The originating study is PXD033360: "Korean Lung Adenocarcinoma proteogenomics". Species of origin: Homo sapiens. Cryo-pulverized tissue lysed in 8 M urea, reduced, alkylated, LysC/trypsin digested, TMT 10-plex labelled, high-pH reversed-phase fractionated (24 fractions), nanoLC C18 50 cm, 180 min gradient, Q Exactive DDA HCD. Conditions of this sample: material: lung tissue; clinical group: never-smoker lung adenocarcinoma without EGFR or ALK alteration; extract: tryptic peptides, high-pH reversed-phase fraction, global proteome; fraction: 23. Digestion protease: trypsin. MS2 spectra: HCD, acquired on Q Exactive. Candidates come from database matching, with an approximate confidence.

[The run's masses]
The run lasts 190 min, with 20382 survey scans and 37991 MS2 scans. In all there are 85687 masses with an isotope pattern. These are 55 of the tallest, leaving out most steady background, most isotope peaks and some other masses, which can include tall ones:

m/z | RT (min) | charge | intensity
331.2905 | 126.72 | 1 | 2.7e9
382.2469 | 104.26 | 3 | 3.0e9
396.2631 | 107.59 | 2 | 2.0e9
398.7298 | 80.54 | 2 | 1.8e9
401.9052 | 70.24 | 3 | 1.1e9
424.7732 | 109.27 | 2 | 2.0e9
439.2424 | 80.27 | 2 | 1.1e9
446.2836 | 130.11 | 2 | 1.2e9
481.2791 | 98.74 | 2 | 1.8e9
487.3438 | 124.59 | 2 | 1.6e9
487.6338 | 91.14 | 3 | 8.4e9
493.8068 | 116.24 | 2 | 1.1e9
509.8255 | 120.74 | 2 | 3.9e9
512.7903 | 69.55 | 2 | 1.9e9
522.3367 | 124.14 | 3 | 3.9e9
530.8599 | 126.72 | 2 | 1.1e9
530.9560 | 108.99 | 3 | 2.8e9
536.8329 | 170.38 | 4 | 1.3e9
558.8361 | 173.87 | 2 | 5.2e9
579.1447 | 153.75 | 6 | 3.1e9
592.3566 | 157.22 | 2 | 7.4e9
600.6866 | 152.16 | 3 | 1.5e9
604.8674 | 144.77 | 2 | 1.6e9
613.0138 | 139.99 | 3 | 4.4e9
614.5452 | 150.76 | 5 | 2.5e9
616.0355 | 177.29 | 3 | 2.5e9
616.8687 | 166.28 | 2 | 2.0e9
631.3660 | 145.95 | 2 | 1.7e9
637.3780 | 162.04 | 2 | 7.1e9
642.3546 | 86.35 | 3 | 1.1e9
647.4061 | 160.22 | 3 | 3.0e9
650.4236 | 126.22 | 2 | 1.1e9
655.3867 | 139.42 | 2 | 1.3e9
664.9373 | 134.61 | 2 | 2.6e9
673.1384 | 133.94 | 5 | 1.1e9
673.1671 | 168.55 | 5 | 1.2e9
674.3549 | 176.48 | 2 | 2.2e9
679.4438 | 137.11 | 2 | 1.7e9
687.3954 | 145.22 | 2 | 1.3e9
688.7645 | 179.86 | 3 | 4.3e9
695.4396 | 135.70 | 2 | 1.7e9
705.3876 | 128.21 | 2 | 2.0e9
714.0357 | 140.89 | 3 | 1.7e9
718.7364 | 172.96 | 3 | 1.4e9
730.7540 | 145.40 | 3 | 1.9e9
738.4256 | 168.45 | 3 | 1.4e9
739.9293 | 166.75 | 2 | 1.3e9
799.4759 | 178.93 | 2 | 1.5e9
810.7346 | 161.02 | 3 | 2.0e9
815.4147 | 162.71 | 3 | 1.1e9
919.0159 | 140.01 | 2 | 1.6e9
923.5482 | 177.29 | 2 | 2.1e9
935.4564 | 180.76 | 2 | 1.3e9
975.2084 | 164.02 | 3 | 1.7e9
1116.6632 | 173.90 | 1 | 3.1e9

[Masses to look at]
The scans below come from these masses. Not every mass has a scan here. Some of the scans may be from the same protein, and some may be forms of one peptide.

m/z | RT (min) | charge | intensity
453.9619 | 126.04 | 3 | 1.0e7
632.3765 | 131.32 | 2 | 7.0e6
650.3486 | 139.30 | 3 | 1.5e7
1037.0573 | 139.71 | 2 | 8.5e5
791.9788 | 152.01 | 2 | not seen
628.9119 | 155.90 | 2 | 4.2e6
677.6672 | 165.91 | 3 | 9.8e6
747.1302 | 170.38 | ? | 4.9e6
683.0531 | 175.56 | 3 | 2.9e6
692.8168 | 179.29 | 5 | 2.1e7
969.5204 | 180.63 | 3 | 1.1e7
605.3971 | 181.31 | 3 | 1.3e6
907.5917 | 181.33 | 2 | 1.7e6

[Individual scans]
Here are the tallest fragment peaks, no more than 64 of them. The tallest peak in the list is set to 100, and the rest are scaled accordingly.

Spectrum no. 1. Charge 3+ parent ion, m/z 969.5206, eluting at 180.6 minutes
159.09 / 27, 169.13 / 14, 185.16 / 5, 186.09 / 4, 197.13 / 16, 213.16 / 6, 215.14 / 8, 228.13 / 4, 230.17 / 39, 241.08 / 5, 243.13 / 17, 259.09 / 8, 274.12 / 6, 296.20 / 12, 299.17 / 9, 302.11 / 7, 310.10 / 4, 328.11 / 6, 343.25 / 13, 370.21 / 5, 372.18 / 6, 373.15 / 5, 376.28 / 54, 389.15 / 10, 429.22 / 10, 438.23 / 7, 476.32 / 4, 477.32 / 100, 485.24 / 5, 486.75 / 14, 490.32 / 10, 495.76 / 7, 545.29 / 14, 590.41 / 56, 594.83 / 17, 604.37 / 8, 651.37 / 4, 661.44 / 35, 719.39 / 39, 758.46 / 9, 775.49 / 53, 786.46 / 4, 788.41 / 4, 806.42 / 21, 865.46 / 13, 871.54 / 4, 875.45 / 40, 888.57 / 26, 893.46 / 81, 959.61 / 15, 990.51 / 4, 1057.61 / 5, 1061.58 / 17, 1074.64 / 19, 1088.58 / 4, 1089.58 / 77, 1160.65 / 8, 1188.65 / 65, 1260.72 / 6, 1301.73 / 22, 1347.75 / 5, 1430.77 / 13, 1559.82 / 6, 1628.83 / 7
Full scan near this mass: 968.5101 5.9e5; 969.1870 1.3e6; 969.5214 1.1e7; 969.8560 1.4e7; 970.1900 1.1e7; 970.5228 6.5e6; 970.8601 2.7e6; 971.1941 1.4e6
Fragment assignments:
376.28: y1 +K[TMT6plex]
477.32: y2 +T
590.41: y3 +I
661.44: y4 +A
775.49: y5 +N
888.57: y6 +L
959.61: y7 +A
1074.64: y8 +D
1260.72: y9 +W
1347.75: y10 +S
343.25: b1 +[TMT6plex]-L
490.32: b2 +F
604.37: b3 +N
719.39: b4 +D
806.42: b5 +S
893.46: b6 +S
990.51: b7 +P
1089.58: b8 +V
1188.65: b9 +V
1301.73: b10 +L
1430.77: b11 +E
1559.82: b12 +E
758.46: y5-NH3
871.54: y6-NH3
1057.61: y8-NH3
788.41: b5-H2O
875.45: b6-H2O
1628.83: b13-H2O
865.46: a6
1061.58: a8
1160.65: a9
169.13: internal PV-CO
185.16: internal VL-CO
186.09: internal NA
197.13: internal PV
213.16: internal VL
215.14: internal IT
228.13: internal LN
241.08: internal EE-H2O
243.13: internal LE
259.09: internal EE
274.12: internal SW
296.20: internal PVV
299.17: internal ALN
302.11: internal WD
370.21: internal ALNA
372.18: internal LEE
373.15: internal WDA
389.15: internal SWD
159.09: Imm-W
230.17: intact tag
Candidate: [TMT6plex]-LFNDSSPVVLEESWDALNAITK[TMT6plex] - firm, 99%
Protein: Stalled ribosome sensor GCN1 (GCN1, Q92616)

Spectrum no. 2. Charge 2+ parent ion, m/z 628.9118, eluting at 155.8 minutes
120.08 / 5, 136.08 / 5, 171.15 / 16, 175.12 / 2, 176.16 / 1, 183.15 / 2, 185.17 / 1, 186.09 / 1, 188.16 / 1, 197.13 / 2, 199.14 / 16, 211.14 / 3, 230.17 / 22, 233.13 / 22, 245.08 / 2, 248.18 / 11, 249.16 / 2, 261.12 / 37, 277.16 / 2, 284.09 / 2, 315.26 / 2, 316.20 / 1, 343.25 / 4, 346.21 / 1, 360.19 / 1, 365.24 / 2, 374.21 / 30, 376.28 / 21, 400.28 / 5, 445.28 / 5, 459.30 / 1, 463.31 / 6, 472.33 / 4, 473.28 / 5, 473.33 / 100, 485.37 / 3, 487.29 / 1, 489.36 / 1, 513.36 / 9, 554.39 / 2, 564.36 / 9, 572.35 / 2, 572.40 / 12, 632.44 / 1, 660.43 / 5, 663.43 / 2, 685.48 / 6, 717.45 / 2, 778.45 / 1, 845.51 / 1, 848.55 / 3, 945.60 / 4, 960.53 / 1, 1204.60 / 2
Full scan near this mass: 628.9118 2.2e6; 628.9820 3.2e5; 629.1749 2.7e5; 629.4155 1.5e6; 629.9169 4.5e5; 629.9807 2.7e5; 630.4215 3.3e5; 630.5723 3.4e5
Fragment assignments:
376.28: y1 +K[TMT6plex]
473.33: y2 +P
572.40: y3 +V
685.48: y4 +L
848.55: y5 +Y
945.60: y6 +P
199.14: b2 +VV
572.35: b5 +LPY
554.39: y3-H2O
171.15: a2
183.15: internal LP-CO
197.13: internal VP
211.14: internal LP
233.13: internal PY-CO
249.16: internal YL-CO
261.12: internal PY
277.16: internal YL
374.21: internal LPY
473.28: internal VLPY
487.29: internal LPYL
136.08: Imm-Y
230.17: intact tag
Candidate: VVLPYLVPK[TMT6plex] - firm, 99%
Protein: Stalled ribosome sensor GCN1 (GCN1, Q92616)

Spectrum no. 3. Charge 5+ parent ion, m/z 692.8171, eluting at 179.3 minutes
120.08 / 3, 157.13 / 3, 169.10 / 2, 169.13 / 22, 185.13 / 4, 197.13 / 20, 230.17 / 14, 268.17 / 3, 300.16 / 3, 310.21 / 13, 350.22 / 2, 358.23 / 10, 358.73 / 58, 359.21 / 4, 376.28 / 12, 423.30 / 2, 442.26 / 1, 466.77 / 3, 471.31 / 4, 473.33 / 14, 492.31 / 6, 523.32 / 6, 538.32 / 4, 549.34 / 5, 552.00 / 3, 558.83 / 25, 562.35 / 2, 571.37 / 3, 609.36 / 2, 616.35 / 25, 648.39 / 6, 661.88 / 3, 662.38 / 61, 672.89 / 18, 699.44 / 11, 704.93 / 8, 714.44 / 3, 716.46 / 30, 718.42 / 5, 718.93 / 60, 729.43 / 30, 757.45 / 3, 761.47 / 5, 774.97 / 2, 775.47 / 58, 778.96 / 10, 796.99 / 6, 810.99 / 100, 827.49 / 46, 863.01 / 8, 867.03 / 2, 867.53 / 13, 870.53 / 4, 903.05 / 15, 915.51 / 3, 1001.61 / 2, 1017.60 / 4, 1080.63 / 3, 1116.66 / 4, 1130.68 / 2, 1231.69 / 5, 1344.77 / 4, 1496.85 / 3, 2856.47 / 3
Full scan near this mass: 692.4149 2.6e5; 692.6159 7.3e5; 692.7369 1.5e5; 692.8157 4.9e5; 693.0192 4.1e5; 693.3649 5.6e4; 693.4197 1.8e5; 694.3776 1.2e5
Fragment assignments:
376.28: y1 +K[TMT6plex]
716.46: y4 +PSR
358.73: y4++
466.77: y6++ +TD
523.32: y7++ +L
1116.66: y8 +A
558.83: y8++
1231.69: y9 +D
616.35: y9++
1344.77: y10 +L
672.89: y10++
729.43: y11++ +L
778.96: y12++ +V
827.49: y13++ +P
552.00: y13+++
863.01: y14++ +A
358.23: b1 +[TMT6plex]-Q
471.31: b2 +I
714.44: b5 +GSV
492.31: b7++ +IR
549.34: b8++ +N
662.38: b10++ +PE
718.93: b11++ +I
775.47: b12++ +L
810.99: b13++ +A
867.53: b14++ +I
903.05: b15++ +A
699.44: y4-NH3
350.22: y4-NH3++
915.51: y6-NH3
1080.63: b8-NH3
157.13: internal LA-CO
169.10: internal AP
169.13: internal PV-CO
185.13: internal LA
197.13: internal PV
268.17: internal APV
300.16: internal LDA
310.21: internal PVL
423.30: internal PVLL
538.32: internal PVLLD
609.36: internal PVLLDA
230.17: intact tag
Candidate: [TMT6plex]-QIGSVIRNPEILAIAPVLLDALTDPSRK[TMT6plex] via the M+2 peak - firm, 98%
Protein: Stalled ribosome sensor GCN1 (GCN1, Q92616)

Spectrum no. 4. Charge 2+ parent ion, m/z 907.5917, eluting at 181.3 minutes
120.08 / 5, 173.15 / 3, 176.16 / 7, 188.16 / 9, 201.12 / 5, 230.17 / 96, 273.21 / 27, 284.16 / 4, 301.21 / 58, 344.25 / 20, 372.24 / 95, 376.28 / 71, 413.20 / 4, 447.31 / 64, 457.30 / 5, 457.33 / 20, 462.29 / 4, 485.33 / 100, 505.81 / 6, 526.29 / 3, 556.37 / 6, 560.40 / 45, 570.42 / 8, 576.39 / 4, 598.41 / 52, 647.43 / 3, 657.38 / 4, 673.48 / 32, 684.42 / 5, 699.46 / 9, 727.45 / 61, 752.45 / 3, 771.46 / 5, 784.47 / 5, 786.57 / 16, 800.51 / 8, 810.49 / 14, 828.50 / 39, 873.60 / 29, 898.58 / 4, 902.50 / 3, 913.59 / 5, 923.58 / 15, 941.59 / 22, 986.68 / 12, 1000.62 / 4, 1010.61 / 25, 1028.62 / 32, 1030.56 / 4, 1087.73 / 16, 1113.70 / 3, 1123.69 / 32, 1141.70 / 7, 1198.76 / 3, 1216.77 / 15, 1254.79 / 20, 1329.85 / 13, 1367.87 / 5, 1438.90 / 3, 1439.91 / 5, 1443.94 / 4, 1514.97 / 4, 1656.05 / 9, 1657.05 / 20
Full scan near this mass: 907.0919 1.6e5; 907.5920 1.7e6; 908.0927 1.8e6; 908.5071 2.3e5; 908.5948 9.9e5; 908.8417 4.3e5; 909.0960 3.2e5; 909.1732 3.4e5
Fragment assignments:
376.28: y1 +K[TMT6plex]
447.31: y2 +A
560.40: y3 +L
673.48: y4 +L
786.57: y5 +L
873.60: y6 +S
986.68: y7 +L
1087.73: y8 +T
1216.77: y9 +E
1329.85: y10 +L
301.21: b1 +[TMT6plex]-A
372.24: b2 +A
485.33: b3 +L
598.41: b4 +L
727.45: b5 +E
828.50: b6 +T
941.59: b7 +L
1028.62: b8 +S
1141.70: b9 +L
1254.79: b10 +L
1367.87: b11 +L
1438.90: b12 +A
1198.76: y9-H2O
810.49: b6-H2O
923.58: b7-H2O
1010.61: b8-H2O
1123.69: b9-H2O
273.21: a1
344.25: a2
457.33: a3
570.42: a4
699.46: a5
800.51: a6
913.59: a7
1000.62: a8
1113.70: a9
898.58: p-H2O++
201.12: internal LS
230.17: intact tag
1439.91: b12 13C
Candidate: [TMT6plex]-AALLETLSLLLAK[TMT6plex] - firm, 99%
Protein: Stalled ribosome sensor GCN1 (GCN1, Q92616)

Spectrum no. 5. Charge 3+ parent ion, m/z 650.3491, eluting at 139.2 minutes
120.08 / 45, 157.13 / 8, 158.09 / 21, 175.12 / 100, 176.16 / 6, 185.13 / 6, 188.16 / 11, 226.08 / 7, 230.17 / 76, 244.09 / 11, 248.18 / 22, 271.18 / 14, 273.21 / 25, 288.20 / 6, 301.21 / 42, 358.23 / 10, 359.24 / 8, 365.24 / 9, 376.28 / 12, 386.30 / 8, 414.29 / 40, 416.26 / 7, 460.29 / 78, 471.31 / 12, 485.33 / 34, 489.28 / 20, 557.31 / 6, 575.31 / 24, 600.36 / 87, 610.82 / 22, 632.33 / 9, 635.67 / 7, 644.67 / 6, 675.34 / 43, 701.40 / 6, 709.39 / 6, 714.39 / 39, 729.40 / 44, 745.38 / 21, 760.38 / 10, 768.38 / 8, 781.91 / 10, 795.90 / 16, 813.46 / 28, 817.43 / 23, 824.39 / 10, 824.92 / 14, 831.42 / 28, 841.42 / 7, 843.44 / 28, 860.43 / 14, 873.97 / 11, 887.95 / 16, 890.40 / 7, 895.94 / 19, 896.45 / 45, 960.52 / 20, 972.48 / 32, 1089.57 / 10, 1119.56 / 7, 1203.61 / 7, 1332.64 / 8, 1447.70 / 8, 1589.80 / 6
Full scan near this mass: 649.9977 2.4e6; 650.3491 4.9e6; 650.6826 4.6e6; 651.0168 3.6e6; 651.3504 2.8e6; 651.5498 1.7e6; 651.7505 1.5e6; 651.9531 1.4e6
Fragment assignments:
175.12: y1 +R
288.20: y2 +L
359.24: y3 +A
460.29: y4 +T
575.31: y5 +D
489.28: y8++ +FVR
610.82: y10++ +NE
675.34: y11++ +E
768.38: y13++ +AD
824.92: y14++ +L
301.21: b1 +[TMT6plex]-A
414.29: b2 +L
485.33: b3 +A
600.36: b4 +D
729.40: b5 +E
843.44: b6 +N
972.48: b7 +E
1119.56: b8 +F
745.38: b11++ +VRD
795.90: b12++ +T
831.42: b13++ +A
158.09: y1-NH3
271.18: y2-NH3
557.31: y5-H2O
714.39: y6-NH3
813.46: y7-NH3
960.52: y8-NH3
1089.57: y9-NH3
1203.61: y10-NH3
273.21: a1
386.30: a2
701.40: a5
644.67: p-NH3+++
157.13: internal LA-CO
185.13: internal LA
226.08: internal EN-H2O
244.09: internal EN
120.08: Imm-F
230.17: intact tag
Candidate: [TMT6plex]-ALADENEFVRDTALR - firm, 99%
Protein: Stalled ribosome sensor GCN1 (GCN1, Q92616)

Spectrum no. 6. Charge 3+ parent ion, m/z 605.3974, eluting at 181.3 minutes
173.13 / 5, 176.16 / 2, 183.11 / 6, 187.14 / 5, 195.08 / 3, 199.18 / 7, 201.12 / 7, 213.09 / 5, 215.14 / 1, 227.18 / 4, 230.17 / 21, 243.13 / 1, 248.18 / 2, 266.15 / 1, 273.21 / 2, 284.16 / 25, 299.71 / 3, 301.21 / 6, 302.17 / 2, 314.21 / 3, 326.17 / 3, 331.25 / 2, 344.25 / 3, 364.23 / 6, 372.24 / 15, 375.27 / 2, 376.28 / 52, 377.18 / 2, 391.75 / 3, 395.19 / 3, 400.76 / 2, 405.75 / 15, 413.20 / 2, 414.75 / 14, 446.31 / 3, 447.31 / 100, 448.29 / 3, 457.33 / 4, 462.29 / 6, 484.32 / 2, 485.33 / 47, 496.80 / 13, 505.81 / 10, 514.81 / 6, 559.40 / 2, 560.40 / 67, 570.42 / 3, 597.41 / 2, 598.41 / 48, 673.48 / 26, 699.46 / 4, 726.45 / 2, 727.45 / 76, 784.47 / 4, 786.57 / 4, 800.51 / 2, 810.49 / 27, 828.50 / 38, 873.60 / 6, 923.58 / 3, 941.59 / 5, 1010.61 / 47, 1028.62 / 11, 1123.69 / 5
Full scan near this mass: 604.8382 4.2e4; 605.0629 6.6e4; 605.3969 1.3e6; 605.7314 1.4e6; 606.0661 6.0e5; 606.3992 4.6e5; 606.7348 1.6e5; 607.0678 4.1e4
The same neutral mass as scan 4, at another charge and at about the same time. The peaks in common include that scan's b7, b8, y1, y2, y3, y4, y5 and y6.
Fragment assignments:
376.28: y1 +K[TMT6plex]
447.31: y2 +A
560.40: y3 +L
673.48: y4 +L
786.57: y5 +L
873.60: y6 +S
301.21: b1 +[TMT6plex]-A
372.24: b2 +A
485.33: b3 +L
598.41: b4 +L
727.45: b5 +E
828.50: b6 +T
941.59: b7 +L
1028.62: b8 +S
810.49: b6-H2O
923.58: b7-H2O
1010.61: b8-H2O
1123.69: b9-H2O
273.21: a1
344.25: a2
457.33: a3
570.42: a4
699.46: a5
800.51: a6
173.13: internal LS-CO
183.11: internal LS-H2O
187.14: internal TL-CO
199.18: internal LL-CO
201.12: internal LS
215.14: internal TL
227.18: internal LL
243.13: internal LE
284.16: internal TLS-H2O
302.17: internal TLS
314.21: internal LSL
230.17: intact tag
Candidate: [TMT6plex]-AALLETLSLLLAK[TMT6plex] - firm, 99%
Protein: Stalled ribosome sensor GCN1 (GCN1, Q92616)

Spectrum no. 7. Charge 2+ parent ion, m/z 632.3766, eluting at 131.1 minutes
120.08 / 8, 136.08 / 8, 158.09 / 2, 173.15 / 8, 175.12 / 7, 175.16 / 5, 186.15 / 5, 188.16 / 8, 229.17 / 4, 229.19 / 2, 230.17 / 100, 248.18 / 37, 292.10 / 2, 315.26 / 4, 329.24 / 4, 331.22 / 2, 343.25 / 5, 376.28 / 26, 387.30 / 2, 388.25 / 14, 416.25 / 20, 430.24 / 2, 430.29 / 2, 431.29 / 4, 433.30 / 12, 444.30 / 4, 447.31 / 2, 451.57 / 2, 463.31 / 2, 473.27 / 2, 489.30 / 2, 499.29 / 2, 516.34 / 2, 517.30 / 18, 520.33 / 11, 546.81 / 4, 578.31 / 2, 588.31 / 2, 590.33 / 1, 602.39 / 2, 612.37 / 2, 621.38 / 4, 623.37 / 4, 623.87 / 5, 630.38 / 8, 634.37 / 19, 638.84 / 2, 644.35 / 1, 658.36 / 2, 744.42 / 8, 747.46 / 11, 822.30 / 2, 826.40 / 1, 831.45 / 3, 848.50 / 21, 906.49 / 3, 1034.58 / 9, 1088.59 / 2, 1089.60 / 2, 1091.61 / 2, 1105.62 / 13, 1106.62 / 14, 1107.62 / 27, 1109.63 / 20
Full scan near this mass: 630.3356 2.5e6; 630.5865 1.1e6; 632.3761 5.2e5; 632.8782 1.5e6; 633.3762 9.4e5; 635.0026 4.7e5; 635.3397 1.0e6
Fragment assignments:
376.28: y1 +K[TMT6plex]
433.30: y2 +G
520.33: y3 +S
634.37: y4 +N
747.46: y5 +L
848.50: y6 +T
416.25: b1 +[TMT6plex]-W
517.30: b2 +T
630.38: b3 +L
744.42: b4 +N
831.45: b5 +S
499.29: b2-H2O
612.37: b3-H2O
388.25: a1
489.30: a2
602.39: a3
623.37: p-H2O++
623.87: p-NH3++
230.17: intact tag
Candidate: [TMT6plex]-WTLNSGK[TMT6plex] - firm, 99%
Protein: Phostensin (PPP1R18, Q6NYC8)

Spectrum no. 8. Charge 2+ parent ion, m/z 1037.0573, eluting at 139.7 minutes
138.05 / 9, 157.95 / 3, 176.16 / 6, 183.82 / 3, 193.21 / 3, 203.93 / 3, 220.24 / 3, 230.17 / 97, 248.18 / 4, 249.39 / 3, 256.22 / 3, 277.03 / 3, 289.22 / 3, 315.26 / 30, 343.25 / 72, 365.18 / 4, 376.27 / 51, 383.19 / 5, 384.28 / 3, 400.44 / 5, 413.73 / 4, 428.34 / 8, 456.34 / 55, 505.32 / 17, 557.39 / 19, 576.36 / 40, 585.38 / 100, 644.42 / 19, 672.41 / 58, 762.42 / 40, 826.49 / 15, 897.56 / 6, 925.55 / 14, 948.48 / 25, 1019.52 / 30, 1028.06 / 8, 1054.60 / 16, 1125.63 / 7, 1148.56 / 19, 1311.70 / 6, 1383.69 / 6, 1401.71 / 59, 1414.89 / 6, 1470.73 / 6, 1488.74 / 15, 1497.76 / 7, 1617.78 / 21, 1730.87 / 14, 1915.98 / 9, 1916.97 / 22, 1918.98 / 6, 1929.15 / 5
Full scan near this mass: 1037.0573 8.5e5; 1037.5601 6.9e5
Fragment assignments:
376.27: y1 +K[TMT6plex]
505.32: y2 +E
576.36: y3 +A
762.42: y5 +GE
948.48: y7 +GE
1019.52: y8 +A
1148.56: y9 +E
1401.71: y12 +PGV
1488.74: y13 +S
1617.78: y14 +E
1730.87: y15 +L
343.25: b1 +[TMT6plex]-L
456.34: b2 +L
585.38: b3 +E
672.41: b4 +S
826.49: b6 +PG
925.55: b7 +V
1054.60: b8 +E
1125.63: b9 +A
1311.70: b11 +GE
1497.76: b13 +GE
1383.69: y12-H2O
1470.73: y13-H2O
315.26: a1
428.34: a2
557.39: a3
644.42: a4
897.56: a7
1028.06: p-H2O++
383.19: internal PGVE
230.17: intact tag
Candidate: [TMT6plex]-LLESPGVEAGEGEAEK[TMT6plex] - firm, 99%
Protein: Phostensin (PPP1R18, Q6NYC8)

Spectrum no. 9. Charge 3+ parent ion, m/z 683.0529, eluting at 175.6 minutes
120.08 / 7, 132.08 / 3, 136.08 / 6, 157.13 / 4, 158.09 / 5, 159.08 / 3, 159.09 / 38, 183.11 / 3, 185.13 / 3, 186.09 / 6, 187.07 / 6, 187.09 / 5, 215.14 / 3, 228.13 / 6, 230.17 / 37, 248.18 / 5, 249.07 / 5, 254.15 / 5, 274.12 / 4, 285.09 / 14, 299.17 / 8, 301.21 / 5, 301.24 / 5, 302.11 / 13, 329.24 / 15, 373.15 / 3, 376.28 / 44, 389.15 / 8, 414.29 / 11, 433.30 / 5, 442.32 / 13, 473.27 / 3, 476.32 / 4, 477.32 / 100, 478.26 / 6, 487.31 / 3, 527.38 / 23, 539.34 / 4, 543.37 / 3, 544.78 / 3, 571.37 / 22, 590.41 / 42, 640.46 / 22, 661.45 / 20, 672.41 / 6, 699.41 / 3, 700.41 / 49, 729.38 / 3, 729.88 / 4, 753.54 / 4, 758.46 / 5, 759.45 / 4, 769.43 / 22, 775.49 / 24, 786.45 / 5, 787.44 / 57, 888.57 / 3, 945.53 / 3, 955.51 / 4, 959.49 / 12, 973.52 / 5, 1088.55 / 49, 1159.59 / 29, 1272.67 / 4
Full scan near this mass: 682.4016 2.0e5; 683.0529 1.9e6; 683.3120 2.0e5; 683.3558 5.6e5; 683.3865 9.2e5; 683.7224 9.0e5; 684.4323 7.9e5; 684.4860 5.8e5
Relative to scan 1, the neutral mass is about 859.40 Da lighter. Shared peaks include scan 1's y1, y2, y3, y4, y5 and y6. Moved by the same mass: that scan's b9 to 329.24 (b1 here), b10 to 442.32 (b2 here), b11 to 571.37 (b3 here), b12 to 700.41 (b4 here).
Fragment assignments:
376.28: y1 +K[TMT6plex]
477.32: y2 +T
590.41: y3 +I
661.45: y4 +A
775.49: y5 +N
888.57: y6 +L
329.24: b1 +[TMT6plex]-V
442.32: b2 +L
571.37: b3 +E
700.41: b4 +E
787.44: b5 +S
973.52: b6 +W
1088.55: b7 +D
1159.59: b8 +A
1272.67: b9 +L
758.46: y5-NH3
769.43: b5-H2O
955.51: b6-H2O
301.24: a1
543.37: a3
672.41: a4
759.45: a5
945.53: a6
157.13: internal AL-CO
158.09: internal NA-CO
159.08: internal DA-CO
185.13: internal AL
186.09: internal NA
187.07: internal DA
215.14: internal IT
228.13: internal LN
274.12: internal SW
299.17: internal ALN
302.11: internal WD
373.15: internal WDA
389.15: internal SWD
159.09: Imm-W
230.17: intact tag
Candidate: [TMT6plex]-VLEESWDALNAITK[TMT6plex] - firm, 99%
Protein: Stalled ribosome sensor GCN1 (GCN1, Q92616)

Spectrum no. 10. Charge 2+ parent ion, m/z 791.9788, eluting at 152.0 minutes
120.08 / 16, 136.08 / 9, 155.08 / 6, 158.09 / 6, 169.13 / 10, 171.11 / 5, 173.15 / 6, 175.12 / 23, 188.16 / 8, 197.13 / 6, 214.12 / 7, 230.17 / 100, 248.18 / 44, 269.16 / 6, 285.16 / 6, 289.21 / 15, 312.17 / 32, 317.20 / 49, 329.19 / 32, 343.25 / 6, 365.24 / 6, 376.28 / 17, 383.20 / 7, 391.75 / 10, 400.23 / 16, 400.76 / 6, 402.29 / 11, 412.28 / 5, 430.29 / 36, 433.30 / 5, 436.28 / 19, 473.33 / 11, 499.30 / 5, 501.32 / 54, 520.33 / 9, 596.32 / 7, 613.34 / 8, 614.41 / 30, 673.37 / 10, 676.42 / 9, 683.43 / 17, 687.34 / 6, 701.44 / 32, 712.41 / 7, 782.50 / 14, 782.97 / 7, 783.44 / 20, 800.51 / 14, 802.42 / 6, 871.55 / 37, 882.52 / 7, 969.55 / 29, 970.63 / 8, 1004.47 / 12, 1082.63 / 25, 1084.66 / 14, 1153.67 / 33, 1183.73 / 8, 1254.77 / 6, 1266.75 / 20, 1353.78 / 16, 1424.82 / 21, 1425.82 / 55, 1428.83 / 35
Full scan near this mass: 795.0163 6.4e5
Fragment assignments:
175.12: y1 +R
329.19: y3 +PG
400.23: y4 +A
499.30: y5 +V
613.34: y6 +N
712.41: y7 +V
783.44: y8 +A
882.52: y9 +V
969.55: y10 +S
1082.63: y11 +L
1153.67: y12 +A
1266.75: y13 +L
317.20: b1 +[TMT6plex]-S
430.29: b2 +L
501.32: b3 +A
614.41: b4 +L
701.44: b5 +S
800.51: b6 +V
871.55: b7 +A
1084.66: b9 +VN
1183.73: b10 +V
1254.77: b11 +A
158.09: y1-NH3
312.17: y3-NH3
383.20: y4-NH3
596.32: y6-NH3
412.28: b2-H2O
683.43: b5-H2O
782.50: b6-H2O
289.21: a1
402.29: a2
473.33: a3
782.97: p-H2O++
155.08: internal PG
171.11: internal VA
214.12: internal VN
285.16: internal AVN
230.17: intact tag
Candidate: [TMT6plex]-SLALSVAVNVAPGR - firm, 99%
Protein: Stalled ribosome sensor GCN1 (GCN1, Q92616)

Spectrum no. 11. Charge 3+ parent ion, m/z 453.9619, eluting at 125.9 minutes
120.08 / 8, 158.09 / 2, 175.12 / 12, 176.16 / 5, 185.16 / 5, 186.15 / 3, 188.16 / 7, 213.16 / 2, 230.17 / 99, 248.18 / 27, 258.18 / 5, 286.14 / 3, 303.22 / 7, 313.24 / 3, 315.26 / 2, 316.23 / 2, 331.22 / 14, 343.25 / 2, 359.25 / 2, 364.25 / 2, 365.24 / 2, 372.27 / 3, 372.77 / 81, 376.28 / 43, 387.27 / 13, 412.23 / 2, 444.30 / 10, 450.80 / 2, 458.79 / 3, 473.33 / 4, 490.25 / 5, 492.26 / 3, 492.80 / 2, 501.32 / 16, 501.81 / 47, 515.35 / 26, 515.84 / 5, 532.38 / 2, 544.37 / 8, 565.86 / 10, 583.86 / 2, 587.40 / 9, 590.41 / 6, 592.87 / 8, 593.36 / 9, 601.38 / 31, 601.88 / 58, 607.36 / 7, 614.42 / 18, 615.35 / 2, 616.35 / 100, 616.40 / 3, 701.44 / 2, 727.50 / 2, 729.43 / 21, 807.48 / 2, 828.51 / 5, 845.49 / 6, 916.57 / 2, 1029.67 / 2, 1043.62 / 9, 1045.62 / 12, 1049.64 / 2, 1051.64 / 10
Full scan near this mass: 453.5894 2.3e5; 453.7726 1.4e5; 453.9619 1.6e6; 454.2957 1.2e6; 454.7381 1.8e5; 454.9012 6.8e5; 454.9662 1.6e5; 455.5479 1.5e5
Fragment assignments:
376.28: y1 +K[TMT6plex]
532.38: y2 +R
316.23: y3++ +V
372.77: y4++ +L
916.57: y6 +GD
458.79: y6++
1029.67: y7 +L
331.22: b1 +[TMT6plex]-T
444.30: b2 +L
501.32: b3 +G
616.35: b4 +D
729.43: b5 +L
828.51: b6 +V
492.80: b7++ +R
359.25: y1-NH3
515.35: y2-NH3
258.18: y2-NH3++
614.42: y3-NH3
727.50: y4-NH3
364.25: y4-NH3++
303.22: a1
473.33: a3
701.44: a5
185.16: internal LV-CO
213.16: internal LV
286.14: internal LGD
230.17: intact tag
Candidate: [TMT6plex]-TLGDLVRK[TMT6plex] - firm, 99%
Protein: Stalled ribosome sensor GCN1 (GCN1, Q92616)

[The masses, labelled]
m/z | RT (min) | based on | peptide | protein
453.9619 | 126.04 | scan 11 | [TMT6plex]-TLGDLVRK[TMT6plex] | GCN1
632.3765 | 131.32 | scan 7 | [TMT6plex]-WTLNSGK[TMT6plex] | PPP1R18
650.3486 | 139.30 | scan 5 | [TMT6plex]-ALADENEFVRDTALR | GCN1
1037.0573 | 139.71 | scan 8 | [TMT6plex]-LLESPGVEAGEGEAEK[TMT6plex] | PPP1R18
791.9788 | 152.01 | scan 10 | [TMT6plex]-SLALSVAVNVAPGR | GCN1
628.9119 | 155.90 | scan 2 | VVLPYLVPK[TMT6plex] | GCN1
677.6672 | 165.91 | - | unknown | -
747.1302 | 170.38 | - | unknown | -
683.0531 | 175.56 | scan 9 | [TMT6plex]-VLEESWDALNAITK[TMT6plex] | GCN1
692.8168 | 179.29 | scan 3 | [TMT6plex]-QIGSVIRNPEILAIAPVLLDALTDPSRK[TMT6plex] via the M+2 peak | GCN1
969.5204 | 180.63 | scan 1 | [TMT6plex]-LFNDSSPVVLEESWDALNAITK[TMT6plex] | GCN1
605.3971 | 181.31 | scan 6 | [TMT6plex]-AALLETLSLLLAK[TMT6plex] | GCN1
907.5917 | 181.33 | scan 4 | [TMT6plex]-AALLETLSLLLAK[TMT6plex] | GCN1

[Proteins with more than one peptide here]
- Scans 1, 2, 3, 4, 5, 6, 9, 10 and 11: 8 peptides of Stalled ribosome sensor GCN1 (GCN1, Q92616). These scans cover residues 1564-1591, 1785-1799, 1948-1955, 2075-2083, 2200-2221, 2324-2336 and 2486-2499 of its 2671 residues.
- Scans 7 and 8: 2 peptides of Phostensin (PPP1R18, Q6NYC8). These scans cover residues 334-340 and 365-380 of its 613 residues.